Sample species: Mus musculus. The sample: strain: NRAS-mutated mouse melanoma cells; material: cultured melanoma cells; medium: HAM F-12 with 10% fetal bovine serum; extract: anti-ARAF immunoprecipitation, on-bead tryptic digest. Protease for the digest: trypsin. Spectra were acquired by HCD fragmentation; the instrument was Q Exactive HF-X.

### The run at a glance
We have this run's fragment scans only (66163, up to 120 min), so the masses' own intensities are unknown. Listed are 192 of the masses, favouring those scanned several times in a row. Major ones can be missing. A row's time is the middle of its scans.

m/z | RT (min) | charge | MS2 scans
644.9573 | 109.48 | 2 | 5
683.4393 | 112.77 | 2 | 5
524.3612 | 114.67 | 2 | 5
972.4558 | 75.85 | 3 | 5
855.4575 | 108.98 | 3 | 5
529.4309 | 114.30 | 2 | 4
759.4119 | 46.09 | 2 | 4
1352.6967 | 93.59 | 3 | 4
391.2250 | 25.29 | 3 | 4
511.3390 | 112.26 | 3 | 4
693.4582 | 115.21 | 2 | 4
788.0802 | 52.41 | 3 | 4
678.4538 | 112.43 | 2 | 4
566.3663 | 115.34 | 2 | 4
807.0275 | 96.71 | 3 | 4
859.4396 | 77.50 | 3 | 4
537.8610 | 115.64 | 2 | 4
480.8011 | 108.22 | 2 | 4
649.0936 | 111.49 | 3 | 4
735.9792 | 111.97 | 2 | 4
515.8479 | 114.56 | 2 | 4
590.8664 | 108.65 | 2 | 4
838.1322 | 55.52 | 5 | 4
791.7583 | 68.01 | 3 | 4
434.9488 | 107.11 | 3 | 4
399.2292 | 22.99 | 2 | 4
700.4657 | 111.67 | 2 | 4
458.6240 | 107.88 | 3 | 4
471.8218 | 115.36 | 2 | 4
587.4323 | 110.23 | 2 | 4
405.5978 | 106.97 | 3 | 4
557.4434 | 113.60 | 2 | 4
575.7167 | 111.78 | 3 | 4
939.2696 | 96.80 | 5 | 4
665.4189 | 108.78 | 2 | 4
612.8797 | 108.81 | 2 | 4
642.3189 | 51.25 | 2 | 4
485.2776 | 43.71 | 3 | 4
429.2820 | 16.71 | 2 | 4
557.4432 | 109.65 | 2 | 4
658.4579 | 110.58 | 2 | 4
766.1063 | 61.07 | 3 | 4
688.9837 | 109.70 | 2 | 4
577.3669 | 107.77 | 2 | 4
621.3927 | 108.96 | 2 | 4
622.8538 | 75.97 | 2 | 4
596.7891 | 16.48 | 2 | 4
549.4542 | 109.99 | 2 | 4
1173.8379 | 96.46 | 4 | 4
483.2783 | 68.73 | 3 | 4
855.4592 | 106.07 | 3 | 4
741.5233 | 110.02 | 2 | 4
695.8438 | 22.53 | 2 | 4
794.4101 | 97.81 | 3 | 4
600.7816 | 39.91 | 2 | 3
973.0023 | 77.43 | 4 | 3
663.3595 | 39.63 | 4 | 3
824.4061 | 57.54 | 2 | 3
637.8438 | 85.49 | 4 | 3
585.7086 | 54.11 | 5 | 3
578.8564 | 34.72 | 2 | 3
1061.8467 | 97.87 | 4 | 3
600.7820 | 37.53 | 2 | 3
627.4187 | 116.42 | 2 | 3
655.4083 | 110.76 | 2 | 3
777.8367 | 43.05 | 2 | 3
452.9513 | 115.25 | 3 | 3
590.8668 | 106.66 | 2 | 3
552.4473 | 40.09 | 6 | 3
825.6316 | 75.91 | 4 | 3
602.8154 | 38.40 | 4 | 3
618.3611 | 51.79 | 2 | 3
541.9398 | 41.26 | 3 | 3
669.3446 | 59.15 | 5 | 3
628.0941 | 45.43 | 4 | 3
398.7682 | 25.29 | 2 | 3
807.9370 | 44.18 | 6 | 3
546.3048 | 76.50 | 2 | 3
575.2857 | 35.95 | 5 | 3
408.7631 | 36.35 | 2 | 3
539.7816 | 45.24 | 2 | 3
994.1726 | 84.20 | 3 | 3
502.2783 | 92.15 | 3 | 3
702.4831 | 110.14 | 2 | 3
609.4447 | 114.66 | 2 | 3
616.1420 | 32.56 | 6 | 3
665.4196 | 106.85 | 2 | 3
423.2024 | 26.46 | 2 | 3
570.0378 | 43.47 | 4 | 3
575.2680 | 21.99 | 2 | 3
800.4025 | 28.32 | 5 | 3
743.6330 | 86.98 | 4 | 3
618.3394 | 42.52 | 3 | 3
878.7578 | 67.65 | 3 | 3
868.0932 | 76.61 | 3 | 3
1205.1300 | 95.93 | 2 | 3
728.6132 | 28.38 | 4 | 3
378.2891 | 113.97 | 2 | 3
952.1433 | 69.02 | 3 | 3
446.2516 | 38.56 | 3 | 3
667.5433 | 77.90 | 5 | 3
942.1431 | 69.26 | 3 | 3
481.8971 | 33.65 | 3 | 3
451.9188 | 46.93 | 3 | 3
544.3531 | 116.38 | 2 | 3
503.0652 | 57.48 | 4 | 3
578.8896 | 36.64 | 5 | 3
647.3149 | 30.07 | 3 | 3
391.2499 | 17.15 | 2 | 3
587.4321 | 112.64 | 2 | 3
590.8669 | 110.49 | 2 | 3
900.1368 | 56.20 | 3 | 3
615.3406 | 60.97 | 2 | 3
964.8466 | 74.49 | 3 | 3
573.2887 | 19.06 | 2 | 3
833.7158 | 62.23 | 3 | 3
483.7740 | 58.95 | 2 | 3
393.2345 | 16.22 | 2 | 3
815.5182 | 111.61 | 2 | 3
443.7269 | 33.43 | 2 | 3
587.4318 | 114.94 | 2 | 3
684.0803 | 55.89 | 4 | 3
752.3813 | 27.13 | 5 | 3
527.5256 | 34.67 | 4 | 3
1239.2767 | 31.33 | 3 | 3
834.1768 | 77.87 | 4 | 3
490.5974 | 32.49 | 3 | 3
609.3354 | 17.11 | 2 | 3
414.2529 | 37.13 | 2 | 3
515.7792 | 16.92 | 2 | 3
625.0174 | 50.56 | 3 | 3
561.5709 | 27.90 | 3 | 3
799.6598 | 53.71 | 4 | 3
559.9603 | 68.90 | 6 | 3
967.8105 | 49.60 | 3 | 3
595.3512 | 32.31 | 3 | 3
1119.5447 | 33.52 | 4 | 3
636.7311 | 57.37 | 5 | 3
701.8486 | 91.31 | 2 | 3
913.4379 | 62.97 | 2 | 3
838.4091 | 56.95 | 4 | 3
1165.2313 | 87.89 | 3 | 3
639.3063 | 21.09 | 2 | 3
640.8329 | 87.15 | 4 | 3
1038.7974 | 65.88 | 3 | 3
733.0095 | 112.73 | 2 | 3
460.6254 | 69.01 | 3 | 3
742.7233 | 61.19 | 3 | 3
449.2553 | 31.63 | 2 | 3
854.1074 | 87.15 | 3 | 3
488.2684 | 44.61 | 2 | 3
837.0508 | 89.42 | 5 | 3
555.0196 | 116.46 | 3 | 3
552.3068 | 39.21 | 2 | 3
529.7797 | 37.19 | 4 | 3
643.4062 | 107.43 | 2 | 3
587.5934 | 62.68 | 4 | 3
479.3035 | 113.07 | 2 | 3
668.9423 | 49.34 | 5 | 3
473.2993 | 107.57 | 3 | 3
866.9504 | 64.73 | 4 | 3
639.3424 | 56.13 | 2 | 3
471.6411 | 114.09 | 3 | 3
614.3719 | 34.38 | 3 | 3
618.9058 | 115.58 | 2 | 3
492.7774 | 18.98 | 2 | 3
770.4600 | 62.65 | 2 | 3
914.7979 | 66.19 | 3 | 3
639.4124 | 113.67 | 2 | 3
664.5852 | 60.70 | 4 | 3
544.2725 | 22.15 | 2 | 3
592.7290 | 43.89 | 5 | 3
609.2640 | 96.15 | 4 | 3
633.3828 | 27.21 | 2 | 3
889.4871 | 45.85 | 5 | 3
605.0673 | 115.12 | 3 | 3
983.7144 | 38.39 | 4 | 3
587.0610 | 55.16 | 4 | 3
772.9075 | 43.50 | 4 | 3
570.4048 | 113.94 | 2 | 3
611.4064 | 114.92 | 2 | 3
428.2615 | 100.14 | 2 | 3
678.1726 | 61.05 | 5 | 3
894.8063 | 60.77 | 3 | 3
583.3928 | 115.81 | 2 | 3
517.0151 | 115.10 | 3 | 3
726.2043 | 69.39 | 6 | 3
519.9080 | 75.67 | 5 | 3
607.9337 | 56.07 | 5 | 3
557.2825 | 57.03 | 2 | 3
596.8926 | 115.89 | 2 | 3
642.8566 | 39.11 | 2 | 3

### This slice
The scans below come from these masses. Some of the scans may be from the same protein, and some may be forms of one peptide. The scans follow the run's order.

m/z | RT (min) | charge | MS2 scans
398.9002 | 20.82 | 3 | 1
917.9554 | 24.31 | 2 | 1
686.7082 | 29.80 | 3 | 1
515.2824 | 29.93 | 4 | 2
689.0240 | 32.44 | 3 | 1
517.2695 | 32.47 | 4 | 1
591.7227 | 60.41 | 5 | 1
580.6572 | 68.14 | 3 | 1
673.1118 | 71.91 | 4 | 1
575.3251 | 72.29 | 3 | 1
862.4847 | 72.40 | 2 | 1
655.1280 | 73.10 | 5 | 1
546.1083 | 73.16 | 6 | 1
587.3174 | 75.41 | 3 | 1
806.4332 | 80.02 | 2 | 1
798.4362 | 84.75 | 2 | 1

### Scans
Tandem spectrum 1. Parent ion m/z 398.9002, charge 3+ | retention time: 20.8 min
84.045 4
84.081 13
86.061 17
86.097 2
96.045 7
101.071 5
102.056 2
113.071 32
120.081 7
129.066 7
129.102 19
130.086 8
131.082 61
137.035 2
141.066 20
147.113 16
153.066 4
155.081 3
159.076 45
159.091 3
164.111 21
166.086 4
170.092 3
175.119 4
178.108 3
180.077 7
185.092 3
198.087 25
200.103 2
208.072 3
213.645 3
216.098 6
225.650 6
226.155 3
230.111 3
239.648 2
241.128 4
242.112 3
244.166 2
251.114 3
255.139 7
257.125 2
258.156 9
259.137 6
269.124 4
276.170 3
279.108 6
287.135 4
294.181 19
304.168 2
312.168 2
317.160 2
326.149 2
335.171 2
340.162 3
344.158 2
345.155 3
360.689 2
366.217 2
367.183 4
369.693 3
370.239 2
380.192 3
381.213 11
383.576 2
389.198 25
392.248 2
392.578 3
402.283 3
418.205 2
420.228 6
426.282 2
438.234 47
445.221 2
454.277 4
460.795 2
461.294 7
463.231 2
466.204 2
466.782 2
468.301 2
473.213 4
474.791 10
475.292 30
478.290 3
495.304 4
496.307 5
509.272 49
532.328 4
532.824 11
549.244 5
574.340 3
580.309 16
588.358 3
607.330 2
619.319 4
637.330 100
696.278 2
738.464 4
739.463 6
Annotation: 175.119 (y1) | 402.283 (y3) | 588.358 (y4) | 478.290 (b4) | 239.648 (b4^2) | 607.330 (b5) | 304.168 (b5^2) | 438.234 (b7-NH3^2) | 84.045 (Imm-E-H2O) | 84.081 (Imm-K-NH3) | 86.097 (Imm-L/I) | 102.056 (Imm-E) | 159.091 (Imm-W)
Proposed peptides:
- ARLHEWVKR (0.75)
Protein: Constitutive coactivator of PPAR-gamma-like protein 1 (FAM120A, Q6A0A9), if the peptide is right

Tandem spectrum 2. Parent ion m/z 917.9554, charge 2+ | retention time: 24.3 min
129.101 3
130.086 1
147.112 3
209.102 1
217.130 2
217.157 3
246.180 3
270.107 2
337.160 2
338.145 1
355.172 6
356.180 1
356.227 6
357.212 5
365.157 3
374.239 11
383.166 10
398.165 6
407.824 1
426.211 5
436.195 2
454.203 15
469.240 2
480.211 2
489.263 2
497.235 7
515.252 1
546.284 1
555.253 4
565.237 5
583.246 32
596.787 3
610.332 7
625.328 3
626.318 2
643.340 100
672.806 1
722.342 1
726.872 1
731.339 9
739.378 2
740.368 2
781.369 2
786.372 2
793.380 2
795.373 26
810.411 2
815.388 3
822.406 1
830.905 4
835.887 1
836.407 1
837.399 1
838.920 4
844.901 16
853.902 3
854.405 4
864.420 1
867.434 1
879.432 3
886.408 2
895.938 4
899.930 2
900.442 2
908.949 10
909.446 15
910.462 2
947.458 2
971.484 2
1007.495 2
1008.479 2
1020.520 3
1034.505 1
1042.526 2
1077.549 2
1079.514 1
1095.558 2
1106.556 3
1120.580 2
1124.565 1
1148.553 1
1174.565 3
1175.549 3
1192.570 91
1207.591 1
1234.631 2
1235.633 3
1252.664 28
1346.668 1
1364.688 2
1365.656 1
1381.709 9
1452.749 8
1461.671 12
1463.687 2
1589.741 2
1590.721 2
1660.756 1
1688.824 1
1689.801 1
Annotation: 147.112 (y1) | 246.180 (y2) | 374.239 (y3) | 489.263 (y4) | 546.284 (y5) | 643.340 (y6) | 815.388 (y8) | 971.484 (y9) | 1042.526 (y10) | 1252.664 (y12) | 1381.709 (y13) | 1452.749 (y14) | 726.872 (y14^2) | 838.920 (y16^2) | 867.434 (y17^2) | 383.166 (b4) | 454.203 (b5) | 583.246 (b6) | 793.380 (b8) | 864.420 (b9) | 1020.520 (b10) | 1077.549 (b11) | 1192.570 (b12) | 596.787 (b12^2) | 1461.671 (b15) | 731.339 (b15^2) | 1589.741 (b16) | 795.373 (b16^2) | 844.901 (b17^2) | 129.101 (y1-H2O) | 130.086 (y1-NH3) | 356.227 (y3-H2O) | 357.212 (y3-NH3) | 625.328 (y6-H2O) | 626.318 (y6-NH3) | 1235.633 (y12-NH3) | 1364.688 (y13-NH3) | 365.157 (b4-H2O) | 436.195 (b5-H2O) | 565.237 (b6-H2O) | 1174.565 (b12-H2O) | 1175.549 (b12-NH3) | 722.342 (b15-H2O^2) | 786.372 (b16-H2O^2) | 835.887 (b17-H2O^2) | 355.172 (a4) | 426.211 (a5) | 555.253 (a6) | 908.949 (parent-H2O^2) | 909.446 (parent-NH3^2) | 209.102 (internal HA) | 270.107 (internal GDP) | 338.145 (internal HAE) | 398.165 (internal PGDQ) | 497.235 (internal PGDQV) | 610.332 (internal PLARGD)
Proposed peptides:
- TGSHAEPLARGDPGDQVK (0.99)
Protein: Constitutive coactivator of PPAR-gamma-like protein 1 (FAM120A, Q6A0A9)

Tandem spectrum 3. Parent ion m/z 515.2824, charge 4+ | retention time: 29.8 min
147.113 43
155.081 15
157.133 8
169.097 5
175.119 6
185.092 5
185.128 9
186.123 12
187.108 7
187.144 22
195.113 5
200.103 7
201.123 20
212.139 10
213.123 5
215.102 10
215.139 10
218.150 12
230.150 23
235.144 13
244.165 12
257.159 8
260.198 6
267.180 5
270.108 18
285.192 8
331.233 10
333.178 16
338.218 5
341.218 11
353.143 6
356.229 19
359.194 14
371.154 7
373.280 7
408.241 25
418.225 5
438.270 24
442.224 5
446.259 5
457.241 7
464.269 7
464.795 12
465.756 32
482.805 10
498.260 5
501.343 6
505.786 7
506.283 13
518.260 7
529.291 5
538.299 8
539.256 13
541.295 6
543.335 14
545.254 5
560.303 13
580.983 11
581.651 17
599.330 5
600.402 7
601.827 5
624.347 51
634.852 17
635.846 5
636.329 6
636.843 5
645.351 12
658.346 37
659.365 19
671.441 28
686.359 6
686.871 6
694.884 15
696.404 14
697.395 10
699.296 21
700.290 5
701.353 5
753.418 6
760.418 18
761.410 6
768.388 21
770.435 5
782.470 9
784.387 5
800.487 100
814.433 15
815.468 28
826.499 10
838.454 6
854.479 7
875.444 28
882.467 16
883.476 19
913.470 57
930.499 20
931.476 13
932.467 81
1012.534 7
Annotation: 147.113 (y1) | 244.165 (y2) | 341.218 (y3) | 438.270 (y4) | 645.351 (y12^2) | 694.884 (y13^2) | 636.843 (y12-NH3^2) | 539.256 (b5-H2O)
Proposed peptides:
- QTAQQIVSHVQNKGTPPPK (0.90)
Protein: Constitutive coactivator of PPAR-gamma-like protein 1 (FAM120A, Q6A0A9)

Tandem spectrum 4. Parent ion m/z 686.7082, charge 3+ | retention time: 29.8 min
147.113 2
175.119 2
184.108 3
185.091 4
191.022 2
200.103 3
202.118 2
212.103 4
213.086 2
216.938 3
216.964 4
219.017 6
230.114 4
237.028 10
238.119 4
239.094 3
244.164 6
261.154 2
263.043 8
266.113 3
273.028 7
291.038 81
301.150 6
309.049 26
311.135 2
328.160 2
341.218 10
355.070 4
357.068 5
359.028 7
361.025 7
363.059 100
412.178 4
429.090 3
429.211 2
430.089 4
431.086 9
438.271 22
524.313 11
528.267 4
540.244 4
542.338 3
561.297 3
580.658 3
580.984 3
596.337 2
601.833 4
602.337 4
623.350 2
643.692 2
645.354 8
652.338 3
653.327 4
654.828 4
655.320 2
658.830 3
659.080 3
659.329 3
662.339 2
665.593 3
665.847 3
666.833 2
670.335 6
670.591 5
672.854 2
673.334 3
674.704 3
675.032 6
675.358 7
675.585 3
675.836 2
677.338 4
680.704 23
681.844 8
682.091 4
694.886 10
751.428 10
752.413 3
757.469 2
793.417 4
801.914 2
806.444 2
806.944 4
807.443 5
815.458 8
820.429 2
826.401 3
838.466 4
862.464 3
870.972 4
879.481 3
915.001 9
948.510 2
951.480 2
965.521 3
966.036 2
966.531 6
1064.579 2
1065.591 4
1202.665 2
Same neutral mass as scan 3, in a different charge state and at about the same time. The peaks in common include that scan's y1, y2, y3, y4, y12^2 and y13^2.
Annotation: 147.113 (y1) | 244.164 (y2) | 341.218 (y3) | 438.271 (y4) | 596.337 (y6) | 838.466 (y8) | 966.531 (y9) | 1065.591 (y10) | 1202.665 (y11) | 601.833 (y11^2) | 645.354 (y12^2) | 694.886 (y13^2) | 751.428 (y14^2) | 815.458 (y15^2) | 879.481 (y16^2) | 915.001 (y17^2) | 965.521 (y18^2) | 230.114 (b2) | 301.150 (b3) | 429.211 (b4) | 261.154 (y5-H2O^2) | 948.510 (y9-H2O) | 806.444 (y15-H2O^2) | 806.944 (y15-NH3^2) | 870.972 (y16-NH3^2) | 212.103 (b2-H2O) | 213.086 (b2-NH3) | 412.178 (b4-NH3) | 540.244 (b5-NH3) | 652.338 (b6-H2O) | 653.327 (b6-NH3) | 658.830 (b12-H2O^2) | 659.329 (b12-NH3^2) | 801.914 (b15-H2O^2) | 202.118 (a2) | 680.704 (parent-H2O^3) | 328.160 (internal AQQ) | 602.337 (y11^2 iso1) | 807.443 (y15-NH3^2 iso1)
Proposed peptides:
- QTAQQIVSHVQNKGTPPPK (0.99)
Protein: Constitutive coactivator of PPAR-gamma-like protein 1 (FAM120A, Q6A0A9)

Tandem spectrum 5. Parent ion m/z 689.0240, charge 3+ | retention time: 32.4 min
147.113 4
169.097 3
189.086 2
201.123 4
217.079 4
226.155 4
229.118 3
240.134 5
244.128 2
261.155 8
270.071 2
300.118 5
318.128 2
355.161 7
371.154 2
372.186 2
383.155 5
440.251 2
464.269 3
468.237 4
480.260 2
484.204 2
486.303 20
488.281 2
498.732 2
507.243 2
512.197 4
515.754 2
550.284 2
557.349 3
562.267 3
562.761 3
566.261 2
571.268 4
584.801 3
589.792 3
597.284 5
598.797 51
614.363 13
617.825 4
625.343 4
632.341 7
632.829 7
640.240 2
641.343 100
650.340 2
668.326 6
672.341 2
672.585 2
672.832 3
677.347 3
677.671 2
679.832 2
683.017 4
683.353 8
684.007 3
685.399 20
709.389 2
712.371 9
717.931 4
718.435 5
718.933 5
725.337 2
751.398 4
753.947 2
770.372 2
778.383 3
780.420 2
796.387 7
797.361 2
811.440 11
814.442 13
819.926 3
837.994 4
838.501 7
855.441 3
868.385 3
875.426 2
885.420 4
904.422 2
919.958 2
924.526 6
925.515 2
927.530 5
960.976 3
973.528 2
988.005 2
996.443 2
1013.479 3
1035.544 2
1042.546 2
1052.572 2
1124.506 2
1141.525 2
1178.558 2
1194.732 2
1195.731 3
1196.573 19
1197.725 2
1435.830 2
Annotation: 147.113 (y1) | 261.155 (y2) | 488.281 (y4) | 625.343 (y5) | 712.371 (y6) | 811.440 (y7) | 924.526 (y8) | 1052.572 (y9) | 885.420 (b8) | 1013.479 (b9) | 507.243 (b9^2) | 1141.525 (b10) | 571.268 (b10^2) | 677.347 (b12^2) | 244.128 (y2-NH3) | 372.186 (y3-NH3) | 1035.544 (y9-NH3) | 617.825 (y11-NH3^2) | 797.361 (b7-NH3) | 868.385 (b8-NH3) | 996.443 (b9-NH3) | 498.732 (b9-NH3^2) | 1124.506 (b10-NH3) | 562.267 (b10-H2O^2) | 562.761 (b10-NH3^2) | 683.017 (parent-H2O^3) | 683.353 (parent-NH3^3)
Proposed peptides:
- QGNERQTAQQIVSHVQNK (0.99)
Protein: Constitutive coactivator of PPAR-gamma-like protein 1 (FAM120A, Q6A0A9)

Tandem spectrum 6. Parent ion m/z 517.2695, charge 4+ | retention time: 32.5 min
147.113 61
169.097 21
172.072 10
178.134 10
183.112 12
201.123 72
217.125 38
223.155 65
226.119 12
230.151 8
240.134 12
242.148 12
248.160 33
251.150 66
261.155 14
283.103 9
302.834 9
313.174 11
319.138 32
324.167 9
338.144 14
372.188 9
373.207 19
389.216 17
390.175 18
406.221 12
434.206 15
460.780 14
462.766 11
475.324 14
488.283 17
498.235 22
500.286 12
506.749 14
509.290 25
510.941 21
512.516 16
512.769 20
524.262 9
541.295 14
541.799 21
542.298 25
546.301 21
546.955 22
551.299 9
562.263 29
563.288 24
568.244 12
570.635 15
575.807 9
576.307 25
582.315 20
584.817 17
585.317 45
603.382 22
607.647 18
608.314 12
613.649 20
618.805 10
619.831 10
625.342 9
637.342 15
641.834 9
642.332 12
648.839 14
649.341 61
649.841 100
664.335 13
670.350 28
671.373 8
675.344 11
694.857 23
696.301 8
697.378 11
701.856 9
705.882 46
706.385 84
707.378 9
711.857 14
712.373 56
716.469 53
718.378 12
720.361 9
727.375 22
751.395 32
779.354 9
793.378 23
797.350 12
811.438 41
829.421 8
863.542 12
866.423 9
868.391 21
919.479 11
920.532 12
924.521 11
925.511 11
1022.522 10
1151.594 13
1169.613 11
Annotation: 147.113 (y1) | 261.155 (y2) | 389.216 (y3) | 488.283 (y4) | 625.342 (y5) | 313.174 (y5^2) | 712.373 (y6) | 811.438 (y7) | 406.221 (y7^2) | 924.521 (y8) | 462.766 (y8^2) | 546.301 (y14^3) | 372.188 (y3-NH3) | 608.314 (y5-NH3) | 582.315 (y10-NH3^2) | 283.103 (b3-NH3) | 568.244 (b5-NH3) | 696.301 (b6-NH3) | 797.350 (b7-NH3) | 868.391 (b8-NH3) | 434.206 (b8-H2O^2) | 498.235 (b9-H2O^2) | 562.263 (b10-H2O^2) | 618.805 (b11-H2O^2) | 711.857 (b13-H2O^2) | 512.516 (parent-H2O^4) | 324.167 (internal VSH) | 512.769 (parent-H2O^4 iso1)
Proposed peptides:
- QGNERQTAQQIVSHVQNK picked at isotope +1 (0.98)
Protein: Constitutive coactivator of PPAR-gamma-like protein 1 (FAM120A, Q6A0A9)

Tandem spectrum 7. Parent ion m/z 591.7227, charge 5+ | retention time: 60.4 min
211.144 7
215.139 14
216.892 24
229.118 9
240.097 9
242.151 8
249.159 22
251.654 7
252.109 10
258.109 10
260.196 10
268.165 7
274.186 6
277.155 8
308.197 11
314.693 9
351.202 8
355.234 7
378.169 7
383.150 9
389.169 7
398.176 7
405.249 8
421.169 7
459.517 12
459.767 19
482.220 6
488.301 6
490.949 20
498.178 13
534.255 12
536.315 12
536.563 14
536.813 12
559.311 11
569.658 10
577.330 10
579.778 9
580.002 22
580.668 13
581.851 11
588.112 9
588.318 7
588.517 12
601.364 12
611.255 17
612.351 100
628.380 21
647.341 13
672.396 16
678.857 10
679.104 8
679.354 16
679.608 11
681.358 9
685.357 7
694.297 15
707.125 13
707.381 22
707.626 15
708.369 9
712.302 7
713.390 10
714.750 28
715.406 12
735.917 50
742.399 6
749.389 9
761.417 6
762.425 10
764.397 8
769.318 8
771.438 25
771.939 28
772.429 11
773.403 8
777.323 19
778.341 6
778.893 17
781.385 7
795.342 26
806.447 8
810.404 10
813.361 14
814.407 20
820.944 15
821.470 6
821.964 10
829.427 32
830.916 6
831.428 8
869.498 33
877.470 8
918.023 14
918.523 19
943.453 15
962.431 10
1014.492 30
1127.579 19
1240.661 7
Annotation: 577.330 (y4) | 735.917 (y12^2) | 490.949 (y12^3) | 771.438 (y13^2) | 869.498 (y15^2) | 580.002 (y15^3) | 918.023 (y16^2) | 612.351 (y16^3) | 714.750 (y19^3) | 252.109 (b2) | 383.150 (b3) | 498.178 (b4) | 611.255 (b5) | 712.302 (b6) | 813.361 (b7) | 762.425 (y13-H2O^2) | 694.297 (b6-H2O) | 795.342 (b7-H2O) | 398.176 (b7-H2O^2) | 588.112 (parent-H2O^5) | 588.318 (parent-NH3^5) | 268.165 (internal PVA) | 308.197 (internal PPL) | 405.249 (internal PPLP) | 588.517 (parent-NH3^5 iso1) | 771.939 (y13^2 iso1) | 918.523 (y16^2 iso1)
Proposed peptides:
- NHMDITTPPLPPVAPEVLRVAEHRHK (0.90)
Protein: Constitutive coactivator of PPAR-gamma-like protein 1 (FAM120A, Q6A0A9)

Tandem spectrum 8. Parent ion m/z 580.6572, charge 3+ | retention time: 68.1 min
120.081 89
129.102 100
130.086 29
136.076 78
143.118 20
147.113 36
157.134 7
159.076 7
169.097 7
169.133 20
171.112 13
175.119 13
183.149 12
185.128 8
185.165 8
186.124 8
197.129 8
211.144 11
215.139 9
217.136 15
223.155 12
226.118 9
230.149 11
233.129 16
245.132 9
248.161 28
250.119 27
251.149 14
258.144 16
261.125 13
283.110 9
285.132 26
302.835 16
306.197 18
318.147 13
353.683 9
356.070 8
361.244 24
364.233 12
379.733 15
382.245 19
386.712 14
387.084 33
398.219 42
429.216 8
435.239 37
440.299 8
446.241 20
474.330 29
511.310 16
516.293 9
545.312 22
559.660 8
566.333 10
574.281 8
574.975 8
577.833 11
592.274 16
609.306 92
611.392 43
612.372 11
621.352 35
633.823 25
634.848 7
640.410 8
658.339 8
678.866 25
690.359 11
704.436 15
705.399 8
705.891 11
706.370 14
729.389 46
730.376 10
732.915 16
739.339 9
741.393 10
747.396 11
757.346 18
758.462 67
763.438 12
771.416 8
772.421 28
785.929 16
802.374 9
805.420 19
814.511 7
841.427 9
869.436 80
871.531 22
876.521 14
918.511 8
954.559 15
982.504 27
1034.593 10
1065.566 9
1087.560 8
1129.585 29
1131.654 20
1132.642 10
Annotation: 147.113 (y1) | 248.161 (y2) | 361.244 (y3) | 474.330 (y4) | 611.392 (y5) | 306.197 (y5^2) | 758.462 (y6) | 379.733 (y6^2) | 871.531 (y7) | 1034.593 (y8) | 1131.654 (y9) | 566.333 (y9^2) | 186.124 (b2) | 446.241 (b4) | 609.306 (b5) | 706.370 (b6) | 353.683 (b6^2) | 869.436 (b7) | 982.504 (b8) | 1129.585 (b9) | 633.823 (b10^2) | 690.359 (b11^2) | 129.102 (y1-H2O) | 130.086 (y1-NH3) | 230.149 (y2-H2O) | 169.097 (b2-NH3) | 382.245 (b4-CH4SO) | 429.216 (b4-NH3) | 545.312 (b5-CH4SO) | 592.274 (b5-NH3) | 805.420 (b7-CH4SO) | 918.511 (b8-CH4SO) | 841.427 (a7) | 574.975 (parent-NH3^3) | 143.118 (internal GL-CO) | 171.112 (internal GL) | 197.129 (internal LT-H2O) | 215.139 (internal LT) | 223.155 (internal HI-CO) | 251.149 (internal HI) | 261.125 (internal LM(+15.99)) | 318.147 (internal GLM(+15.99)) | 364.233 (internal HIL) | 398.219 (internal IFH) | 658.339 (internal PYIFH) | 771.416 (internal PYIFHI) | 120.081 (Imm-F) | 136.076 (Imm-Y)
Proposed peptides:
- KGLM(+15.99)YPYIFHILTK (0.99)
Protein: Constitutive coactivator of PPAR-gamma-like protein 1 (FAM120A, Q6A0A9)

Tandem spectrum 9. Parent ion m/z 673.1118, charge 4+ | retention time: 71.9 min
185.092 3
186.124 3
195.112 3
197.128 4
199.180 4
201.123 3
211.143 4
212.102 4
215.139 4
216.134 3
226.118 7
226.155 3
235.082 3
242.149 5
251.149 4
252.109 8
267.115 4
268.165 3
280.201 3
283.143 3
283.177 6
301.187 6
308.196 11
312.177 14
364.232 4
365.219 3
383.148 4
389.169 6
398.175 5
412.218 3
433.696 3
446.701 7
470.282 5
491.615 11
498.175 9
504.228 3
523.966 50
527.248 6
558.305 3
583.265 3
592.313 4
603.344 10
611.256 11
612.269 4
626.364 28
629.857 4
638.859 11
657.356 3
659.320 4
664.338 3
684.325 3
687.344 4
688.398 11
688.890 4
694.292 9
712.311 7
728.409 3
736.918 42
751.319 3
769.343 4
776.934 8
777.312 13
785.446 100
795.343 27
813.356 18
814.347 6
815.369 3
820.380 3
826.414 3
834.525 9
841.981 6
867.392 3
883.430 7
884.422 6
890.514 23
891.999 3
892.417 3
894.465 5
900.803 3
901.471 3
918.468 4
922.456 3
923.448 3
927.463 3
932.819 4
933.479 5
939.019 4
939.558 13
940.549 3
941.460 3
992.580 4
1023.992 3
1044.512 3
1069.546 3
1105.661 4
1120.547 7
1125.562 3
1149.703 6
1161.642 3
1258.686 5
Compared with scan 7, the neutral mass is about 265.16 Da lighter. Shared peaks include that scan's b2, b3, b4, b5, b6 and b7. Moved by the same mass, divided by the ion's charge: scan 7's y4 to 312.177 (y2 here), y12^2 to 603.344 (y10^2 here), y13^2 to 638.859 (y11^2 here), y15^2 to 736.918 (y13^2 here), y15^3 to 491.615 (y13^3 here).
Annotation: 312.177 (y2) | 603.344 (y10^2) | 638.859 (y11^2) | 688.398 (y12^2) | 736.918 (y13^2) | 491.615 (y13^3) | 785.446 (y14^2) | 523.966 (y14^3) | 841.981 (y15^2) | 890.514 (y16^2) | 626.364 (y17^3) | 252.109 (b2) | 383.148 (b3) | 498.175 (b4) | 611.256 (b5) | 712.311 (b6) | 813.356 (b7) | 504.228 (b9^2) | 1120.547 (b10) | 1258.686 (y11-H2O) | 629.857 (y11-H2O^2) | 728.409 (y13-NH3^2) | 776.934 (y14-NH3^2) | 235.082 (b2-NH3) | 694.292 (b6-H2O) | 795.343 (b7-H2O) | 398.175 (b7-H2O^2) | 446.701 (b8-H2O^2) | 583.265 (a5) | 195.112 (internal PP) | 197.128 (internal PV) | 211.143 (internal PL) | 215.139 (internal IT) | 268.165 (internal PVA) | 308.196 (internal PPL) | 365.219 (internal PPVA)
Proposed peptides:
- NHMDITTPPLPPVAPEVLRVAEHR (0.99)
Protein: Constitutive coactivator of PPAR-gamma-like protein 1 (FAM120A, Q6A0A9)

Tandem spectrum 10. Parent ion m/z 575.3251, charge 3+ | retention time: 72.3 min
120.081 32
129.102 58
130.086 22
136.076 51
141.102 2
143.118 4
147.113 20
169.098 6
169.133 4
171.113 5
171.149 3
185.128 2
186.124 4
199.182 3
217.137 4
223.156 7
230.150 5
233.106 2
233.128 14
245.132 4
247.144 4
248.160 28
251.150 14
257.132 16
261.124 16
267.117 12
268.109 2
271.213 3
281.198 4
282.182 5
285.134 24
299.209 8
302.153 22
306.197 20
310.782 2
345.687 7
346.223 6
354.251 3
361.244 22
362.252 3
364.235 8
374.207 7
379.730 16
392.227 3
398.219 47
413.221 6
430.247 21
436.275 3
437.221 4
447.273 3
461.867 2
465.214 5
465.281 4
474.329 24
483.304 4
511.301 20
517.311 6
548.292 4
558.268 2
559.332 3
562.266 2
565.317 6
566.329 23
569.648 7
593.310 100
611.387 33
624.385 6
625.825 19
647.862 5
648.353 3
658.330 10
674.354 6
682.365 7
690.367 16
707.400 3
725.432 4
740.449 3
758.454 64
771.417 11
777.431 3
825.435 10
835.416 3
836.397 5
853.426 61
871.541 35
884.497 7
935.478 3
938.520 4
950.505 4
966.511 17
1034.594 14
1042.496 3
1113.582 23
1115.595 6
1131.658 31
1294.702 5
Against scan 8, this peptide measures about 16.00 Da lighter. The peaks in common include that scan's y5, y5^2, y6, y6^2, y7, y8, y9 and y9^2. Shifted by that mass, divided by the ion's charge: scan 8's b4 to 430.247, b5 to 593.310, b6 to 690.367, b6^2 to 345.687, b7 to 853.426.
Annotation: 147.113 (y1) | 248.160 (y2) | 361.244 (y3) | 474.329 (y4) | 611.387 (y5) | 306.197 (y5^2) | 758.454 (y6) | 379.730 (y6^2) | 871.541 (y7) | 436.275 (y7^2) | 1034.594 (y8) | 1131.658 (y9) | 566.329 (y9^2) | 647.862 (y10^2) | 186.124 (b2) | 299.209 (b3) | 430.247 (b4) | 593.310 (b5) | 690.367 (b6) | 345.687 (b6^2) | 853.426 (b7) | 966.511 (b8) | 1113.582 (b9) | 625.825 (b10^2) | 682.365 (b11^2) | 129.102 (y1-H2O) | 130.086 (y1-NH3) | 230.150 (y2-H2O) | 740.449 (y6-H2O) | 169.098 (b2-NH3) | 281.198 (b3-H2O) | 282.182 (b3-NH3) | 141.102 (b3-H2O^2) | 413.221 (b4-NH3) | 835.416 (b7-H2O) | 836.397 (b7-NH3) | 548.292 (b9-H2O^2) | 271.213 (a3) | 565.317 (a5) | 825.435 (a7) | 938.520 (a8) | 569.648 (parent-NH3^3) | 143.118 (internal GL-CO) | 171.113 (internal GL) | 217.137 (internal LM-CO) | 223.156 (internal HI-CO) | 233.128 (internal YP-CO) | 245.132 (internal LM) | 251.150 (internal HI) | 261.124 (internal YP) | 285.134 (internal FH) | 302.153 (internal GLM) | 364.235 (internal HIL) | 374.207 (internal PYI) | 398.219 (internal IFH) | 465.214 (internal GLMY) | 465.281 (internal HILT) | 511.301 (internal IFHI) | 658.330 (internal PYIFH) | 771.417 (internal PYIFHI) | 120.081 (Imm-F) | 136.076 (Imm-Y)
Proposed peptides:
- KGLMYPYIFHILTK (0.99)
Protein: Constitutive coactivator of PPAR-gamma-like protein 1 (FAM120A, Q6A0A9)

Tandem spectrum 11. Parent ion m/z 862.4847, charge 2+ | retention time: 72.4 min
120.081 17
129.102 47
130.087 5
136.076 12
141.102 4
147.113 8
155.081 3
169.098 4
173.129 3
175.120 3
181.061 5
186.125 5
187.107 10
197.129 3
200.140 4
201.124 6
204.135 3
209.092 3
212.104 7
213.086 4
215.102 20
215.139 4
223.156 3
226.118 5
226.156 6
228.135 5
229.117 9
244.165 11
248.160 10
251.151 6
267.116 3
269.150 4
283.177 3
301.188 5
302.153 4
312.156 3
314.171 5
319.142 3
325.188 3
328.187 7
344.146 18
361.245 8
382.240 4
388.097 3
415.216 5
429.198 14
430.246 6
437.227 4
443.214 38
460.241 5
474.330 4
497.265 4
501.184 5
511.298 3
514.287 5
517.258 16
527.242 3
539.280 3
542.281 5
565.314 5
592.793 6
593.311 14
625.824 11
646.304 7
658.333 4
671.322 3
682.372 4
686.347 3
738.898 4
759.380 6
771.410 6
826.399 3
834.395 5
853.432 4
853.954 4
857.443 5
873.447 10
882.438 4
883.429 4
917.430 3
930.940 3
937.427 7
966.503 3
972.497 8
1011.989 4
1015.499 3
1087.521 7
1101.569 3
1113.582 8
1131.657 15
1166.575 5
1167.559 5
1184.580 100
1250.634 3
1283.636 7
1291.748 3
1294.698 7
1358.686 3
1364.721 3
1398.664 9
The same neutral mass as scan 10, at another charge and at about the same time. Shared peaks include that scan's b9, b10^2, b11^2, y1, y2, y3, y4 and y9.
Annotation: 147.113 (y1) | 248.160 (y2) | 361.245 (y3) | 474.330 (y4) | 1131.657 (y9) | 1294.698 (y10) | 186.125 (b2) | 430.246 (b4) | 593.311 (b5) | 853.432 (b7) | 966.503 (b8) | 1113.582 (b9) | 1250.634 (b10) | 625.824 (b10^2) | 682.372 (b11^2) | 738.898 (b12^2) | 129.102 (y1-H2O) | 130.087 (y1-NH3) | 169.098 (b2-NH3) | 565.314 (a5) | 853.954 (parent-NH3^2) | 302.153 (internal GLM) | 658.333 (internal PYIFH) | 120.081 (Imm-F) | 136.076 (Imm-Y)
Proposed peptides:
- KGLMYPYIFHILTK (0.99)
Protein: Constitutive coactivator of PPAR-gamma-like protein 1 (FAM120A, Q6A0A9)

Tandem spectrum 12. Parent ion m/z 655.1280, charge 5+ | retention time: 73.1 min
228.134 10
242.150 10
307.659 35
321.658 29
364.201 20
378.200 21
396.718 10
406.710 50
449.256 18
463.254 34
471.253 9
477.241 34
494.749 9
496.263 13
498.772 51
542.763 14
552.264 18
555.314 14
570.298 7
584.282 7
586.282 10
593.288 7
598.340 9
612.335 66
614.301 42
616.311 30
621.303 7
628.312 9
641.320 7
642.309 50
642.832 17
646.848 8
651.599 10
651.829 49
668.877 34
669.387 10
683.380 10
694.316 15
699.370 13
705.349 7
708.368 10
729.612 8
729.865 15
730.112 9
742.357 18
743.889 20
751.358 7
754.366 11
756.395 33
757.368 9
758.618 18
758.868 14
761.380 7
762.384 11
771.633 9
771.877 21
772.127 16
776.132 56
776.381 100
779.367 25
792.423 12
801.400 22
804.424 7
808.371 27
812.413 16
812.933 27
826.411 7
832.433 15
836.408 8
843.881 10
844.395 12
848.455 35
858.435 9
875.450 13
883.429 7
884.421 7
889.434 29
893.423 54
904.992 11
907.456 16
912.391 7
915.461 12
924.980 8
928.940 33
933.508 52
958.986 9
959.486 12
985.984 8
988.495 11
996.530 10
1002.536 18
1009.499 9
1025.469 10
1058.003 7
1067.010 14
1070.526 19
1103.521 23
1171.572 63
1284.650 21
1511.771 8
Annotation: 477.241 (y4) | 614.301 (y5) | 742.357 (y6) | 889.434 (y7) | 988.495 (y8) | 494.749 (y8^2) | 1103.521 (y9) | 552.264 (y9^2) | 616.311 (y10^2) | 651.829 (y11^2) | 708.368 (y12^2) | 743.889 (y13^2) | 496.263 (y13^3) | 801.400 (y14^2) | 915.461 (y16^2) | 1009.499 (y18^2) | 1067.010 (y19^2) | 757.368 (y20^3) | 242.150 (b3) | 1002.536 (b9) | 570.298 (b10^2) | 779.367 (b14^2) | 893.423 (b16^2) | 928.940 (b17^2) | 1284.650 (y11-H2O) | 699.370 (y12-H2O^2) | 1058.003 (y19-H2O^2) | 884.421 (b16-H2O^2)
Proposed peptides:
- AVADYVRNIHDTSDLDAIAKDVFQHSQSR (0.99)
Protein: Constitutive coactivator of PPAR-gamma-like protein 1 (FAM120A, Q6A0A9)
Probably mixed in: SGRFGHLGLAINLITYDDRFNLK (4+), giving 642.309 (b6) | 812.413 (b8) | 907.456 (y7) | 996.530 (b10) | 1070.526 (y8) | 1171.572 (y9)

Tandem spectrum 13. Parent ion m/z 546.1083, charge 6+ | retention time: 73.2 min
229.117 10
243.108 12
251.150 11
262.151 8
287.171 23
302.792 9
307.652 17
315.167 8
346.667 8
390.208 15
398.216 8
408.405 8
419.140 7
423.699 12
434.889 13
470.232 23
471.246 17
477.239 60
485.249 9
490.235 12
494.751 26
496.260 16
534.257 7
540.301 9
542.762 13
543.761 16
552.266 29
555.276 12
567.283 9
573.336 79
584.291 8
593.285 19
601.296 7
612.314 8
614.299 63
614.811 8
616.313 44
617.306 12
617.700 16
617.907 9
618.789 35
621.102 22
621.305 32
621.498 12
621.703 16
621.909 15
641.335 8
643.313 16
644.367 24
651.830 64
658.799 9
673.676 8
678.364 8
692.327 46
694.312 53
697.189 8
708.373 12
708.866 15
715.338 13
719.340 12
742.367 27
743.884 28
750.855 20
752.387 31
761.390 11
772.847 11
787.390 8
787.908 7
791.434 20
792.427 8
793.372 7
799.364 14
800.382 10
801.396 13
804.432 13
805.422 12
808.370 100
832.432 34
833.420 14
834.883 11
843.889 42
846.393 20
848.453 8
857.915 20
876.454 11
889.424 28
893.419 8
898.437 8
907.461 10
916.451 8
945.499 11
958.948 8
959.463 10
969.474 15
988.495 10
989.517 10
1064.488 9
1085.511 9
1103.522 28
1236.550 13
Same neutral mass as scan 12, at another charge and at about the same time. Recurring here: scan 12's y9, y9^2, y10^2, y11^2, y12^2, y13^2, y13^3 and y14^2.
Annotation: 262.151 (y2) | 390.208 (y3) | 477.239 (y4) | 614.299 (y5) | 307.652 (y5^2) | 742.367 (y6) | 889.424 (y7) | 988.495 (y8) | 494.751 (y8^2) | 1103.522 (y9) | 552.266 (y9^2) | 616.313 (y10^2) | 651.830 (y11^2) | 434.889 (y11^3) | 708.373 (y12^2) | 743.884 (y13^2) | 496.260 (y13^3) | 801.396 (y14^2) | 893.419 (b16^2) | 1085.511 (y9-H2O) | 643.313 (y11-NH3^2) | 601.296 (b6-H2O) | 315.167 (internal AKD) | 419.140 (internal DTSD)
Proposed peptides:
- AVADYVRNIHDTSDLDAIAKDVFQHSQSR (0.90)
Protein: Constitutive coactivator of PPAR-gamma-like protein 1 (FAM120A, Q6A0A9)

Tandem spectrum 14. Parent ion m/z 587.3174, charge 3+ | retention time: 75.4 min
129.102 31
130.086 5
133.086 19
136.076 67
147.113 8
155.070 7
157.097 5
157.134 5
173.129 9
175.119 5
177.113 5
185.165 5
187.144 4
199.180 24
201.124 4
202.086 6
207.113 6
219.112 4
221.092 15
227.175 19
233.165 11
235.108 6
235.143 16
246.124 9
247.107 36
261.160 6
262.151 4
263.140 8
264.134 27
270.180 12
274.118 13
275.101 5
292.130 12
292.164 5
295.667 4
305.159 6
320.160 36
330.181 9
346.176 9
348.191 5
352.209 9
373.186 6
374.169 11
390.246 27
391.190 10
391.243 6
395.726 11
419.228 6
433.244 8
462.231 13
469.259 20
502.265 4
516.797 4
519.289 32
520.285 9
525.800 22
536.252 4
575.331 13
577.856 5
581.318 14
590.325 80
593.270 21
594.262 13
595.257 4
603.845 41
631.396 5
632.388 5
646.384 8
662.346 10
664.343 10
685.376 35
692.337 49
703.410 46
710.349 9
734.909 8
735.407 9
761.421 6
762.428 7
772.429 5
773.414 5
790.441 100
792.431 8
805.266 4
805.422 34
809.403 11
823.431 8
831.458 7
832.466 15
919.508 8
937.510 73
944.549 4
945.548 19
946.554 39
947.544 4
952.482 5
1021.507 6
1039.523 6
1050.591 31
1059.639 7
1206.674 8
Annotation: 147.113 (y1) | 390.246 (y3) | 519.289 (y4) | 590.325 (y5) | 295.667 (y5^2) | 703.410 (y6) | 352.209 (y6^2) | 790.441 (y7) | 395.726 (y7^2) | 937.510 (y8) | 469.259 (y8^2) | 1050.591 (y9) | 525.800 (y9^2) | 575.331 (y10^2) | 1206.674 (y11) | 603.845 (y11^2) | 685.376 (y12^2) | 734.909 (y13^2) | 292.130 (b2) | 710.349 (b6) | 823.431 (b7) | 129.102 (y1-H2O) | 130.086 (y1-NH3) | 502.265 (y4-NH3) | 772.429 (y7-H2O) | 773.414 (y7-NH3) | 516.797 (y9-H2O^2) | 274.118 (b2-H2O) | 275.101 (b2-NH3) | 373.186 (b3-H2O) | 374.169 (b3-NH3) | 536.252 (b4-H2O) | 593.270 (b5-H2O) | 692.337 (b6-H2O) | 805.422 (b7-H2O) | 1039.523 (b9-H2O) | 264.134 (a2) | 581.318 (parent-H2O^3) | 157.097 (internal GV) | 173.129 (internal SL-CO) | 201.124 (internal SL) | 207.113 (internal FS-CO) | 221.092 (internal YG) | 233.165 (internal LF-CO) | 235.108 (internal FS) | 235.143 (internal YV-CO) | 261.160 (internal LF) | 263.140 (internal YV) | 270.180 (internal GVL) | 320.160 (internal VYG) | 330.181 (internal LFS-H2O) | 348.191 (internal LFS) | 419.228 (internal VYGV) | 433.244 (internal YGVL) | 136.076 (Imm-Y) | 735.407 (y13^2 iso1)
Proposed peptides:
- QYVYGVLFSLAESRK (0.99)
Protein: Constitutive coactivator of PPAR-gamma-like protein 1 (FAM120A, Q6A0A9)

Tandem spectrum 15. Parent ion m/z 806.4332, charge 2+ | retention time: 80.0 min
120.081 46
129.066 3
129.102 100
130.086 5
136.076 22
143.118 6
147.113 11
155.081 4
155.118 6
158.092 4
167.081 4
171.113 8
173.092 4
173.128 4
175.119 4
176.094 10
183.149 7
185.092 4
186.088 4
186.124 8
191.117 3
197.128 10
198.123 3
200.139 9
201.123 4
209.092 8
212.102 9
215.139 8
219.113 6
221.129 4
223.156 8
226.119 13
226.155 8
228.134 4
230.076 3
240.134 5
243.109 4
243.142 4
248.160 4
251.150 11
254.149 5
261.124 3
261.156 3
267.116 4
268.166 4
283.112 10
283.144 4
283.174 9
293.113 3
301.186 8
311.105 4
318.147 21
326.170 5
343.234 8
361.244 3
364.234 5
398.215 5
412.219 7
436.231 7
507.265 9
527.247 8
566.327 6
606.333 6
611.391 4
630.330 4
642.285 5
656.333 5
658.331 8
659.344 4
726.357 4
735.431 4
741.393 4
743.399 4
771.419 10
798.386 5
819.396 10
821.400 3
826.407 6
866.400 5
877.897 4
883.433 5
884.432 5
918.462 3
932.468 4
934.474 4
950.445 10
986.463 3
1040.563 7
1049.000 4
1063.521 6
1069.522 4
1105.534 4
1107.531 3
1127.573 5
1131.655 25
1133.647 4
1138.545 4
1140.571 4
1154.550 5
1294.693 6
Against scan 8, the neutral mass is about 128.10 Da lighter. The peaks in common include scan 8's y1, y2, y3, y5, y9 and y9^2. Moved by the same mass: that scan's b4 to 318.147 (b3 here).
Annotation: 147.113 (y1) | 248.160 (y2) | 361.244 (y3) | 611.391 (y5) | 1131.655 (y9) | 566.327 (y9^2) | 171.113 (b2) | 318.147 (b3) | 1138.545 (b9) | 129.102 (y1-H2O) | 130.086 (y1-NH3) | 343.234 (y3-H2O) | 254.149 (b3-CH4SO) | 143.118 (a2) | 364.234 (internal HIL) | 398.215 (internal IFH) | 658.331 (internal PYIFH) | 771.419 (internal PYIFHI) | 120.081 (Imm-F) | 136.076 (Imm-Y)
Proposed peptides:
- GLM(+15.99)YPYIFHILTK (0.99)
Protein: Constitutive coactivator of PPAR-gamma-like protein 1 (FAM120A, Q6A0A9)

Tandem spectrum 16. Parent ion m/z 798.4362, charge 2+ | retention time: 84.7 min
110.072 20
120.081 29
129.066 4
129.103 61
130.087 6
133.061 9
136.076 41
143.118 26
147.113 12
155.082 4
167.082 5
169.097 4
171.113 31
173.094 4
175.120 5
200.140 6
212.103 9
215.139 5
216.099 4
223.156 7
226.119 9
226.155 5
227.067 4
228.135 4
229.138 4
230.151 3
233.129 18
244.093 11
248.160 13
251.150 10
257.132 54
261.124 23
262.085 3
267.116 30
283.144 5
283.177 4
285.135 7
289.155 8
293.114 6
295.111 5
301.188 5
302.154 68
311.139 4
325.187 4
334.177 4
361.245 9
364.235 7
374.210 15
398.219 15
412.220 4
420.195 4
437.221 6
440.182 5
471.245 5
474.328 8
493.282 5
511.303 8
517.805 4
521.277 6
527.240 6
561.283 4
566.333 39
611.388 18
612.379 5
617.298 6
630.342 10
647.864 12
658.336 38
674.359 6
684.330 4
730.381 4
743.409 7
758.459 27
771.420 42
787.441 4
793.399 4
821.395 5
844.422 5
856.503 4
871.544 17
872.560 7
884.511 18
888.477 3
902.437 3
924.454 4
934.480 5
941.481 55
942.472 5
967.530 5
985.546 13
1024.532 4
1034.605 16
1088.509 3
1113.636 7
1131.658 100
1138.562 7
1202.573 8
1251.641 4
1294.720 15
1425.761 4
Against scan 15, the neutral mass is about 15.99 Da lighter. Shared peaks include scan 15's b2, y1, y2, y3, y5, y9 and y9^2. Shifted by that mass: scan 15's b3 to 302.154.
Annotation: 147.113 (y1) | 248.160 (y2) | 361.245 (y3) | 474.328 (y4) | 611.388 (y5) | 758.459 (y6) | 871.544 (y7) | 1034.605 (y8) | 517.805 (y8^2) | 1131.658 (y9) | 566.333 (y9^2) | 1294.720 (y10) | 647.864 (y10^2) | 1425.761 (y11) | 171.113 (b2) | 302.154 (b3) | 129.103 (y1-H2O) | 130.087 (y1-NH3) | 230.151 (y2-H2O) | 143.118 (a2) | 215.139 (internal LT) | 223.156 (internal HI-CO) | 233.129 (internal YP-CO) | 251.150 (internal HI) | 261.124 (internal YP) | 267.116 (internal MY-CO) | 285.135 (internal FH) | 295.111 (internal MY) | 364.235 (internal HIL) | 374.210 (internal PYI) | 398.219 (internal IFH) | 511.303 (internal IFHI) | 521.277 (internal PYIF) | 561.283 (internal YIFH) | 658.336 (internal PYIFH) | 771.420 (internal PYIFHI) | 110.072 (Imm-H) | 120.081 (Imm-F) | 136.076 (Imm-Y)
Proposed peptides:
- GLMYPYIFHILTK (0.99)
Protein: Constitutive coactivator of PPAR-gamma-like protein 1 (FAM120A, Q6A0A9)

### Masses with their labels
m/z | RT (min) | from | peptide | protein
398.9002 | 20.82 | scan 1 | ARLHEWVKR (uncertain) | FAM120A, if the peptide is right
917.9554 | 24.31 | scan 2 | TGSHAEPLARGDPGDQVK | FAM120A
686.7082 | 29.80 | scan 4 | QTAQQIVSHVQNKGTPPPK | FAM120A
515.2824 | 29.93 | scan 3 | QTAQQIVSHVQNKGTPPPK | FAM120A
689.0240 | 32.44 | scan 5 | QGNERQTAQQIVSHVQNK | FAM120A
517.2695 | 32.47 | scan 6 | QGNERQTAQQIVSHVQNK picked at isotope +1 | FAM120A
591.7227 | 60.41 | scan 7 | NHMDITTPPLPPVAPEVLRVAEHRHK | FAM120A
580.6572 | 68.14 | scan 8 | KGLM(+15.99)YPYIFHILTK | FAM120A
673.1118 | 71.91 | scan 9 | NHMDITTPPLPPVAPEVLRVAEHR | FAM120A
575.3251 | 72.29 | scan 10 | KGLMYPYIFHILTK | FAM120A
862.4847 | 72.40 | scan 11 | KGLMYPYIFHILTK | FAM120A
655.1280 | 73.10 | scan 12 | AVADYVRNIHDTSDLDAIAKDVFQHSQSR | FAM120A
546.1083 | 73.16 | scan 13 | AVADYVRNIHDTSDLDAIAKDVFQHSQSR | FAM120A
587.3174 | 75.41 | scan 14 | QYVYGVLFSLAESRK | FAM120A
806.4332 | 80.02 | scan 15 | GLM(+15.99)YPYIFHILTK | FAM120A
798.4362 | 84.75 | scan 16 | GLMYPYIFHILTK | FAM120A

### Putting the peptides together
- Scans 2, 3, 4, 5, 6, 7, 8, 9, 10, 11, 12, 13, 14, 15 and 16: 9 peptides of Constitutive coactivator of PPAR-gamma-like protein 1 (FAM120A, Q6A0A9). These scans cover residues 112-135, 285-313, 483-500, 537-576 and 605-619 of its 1112 residues. Scan 1 may belong here too.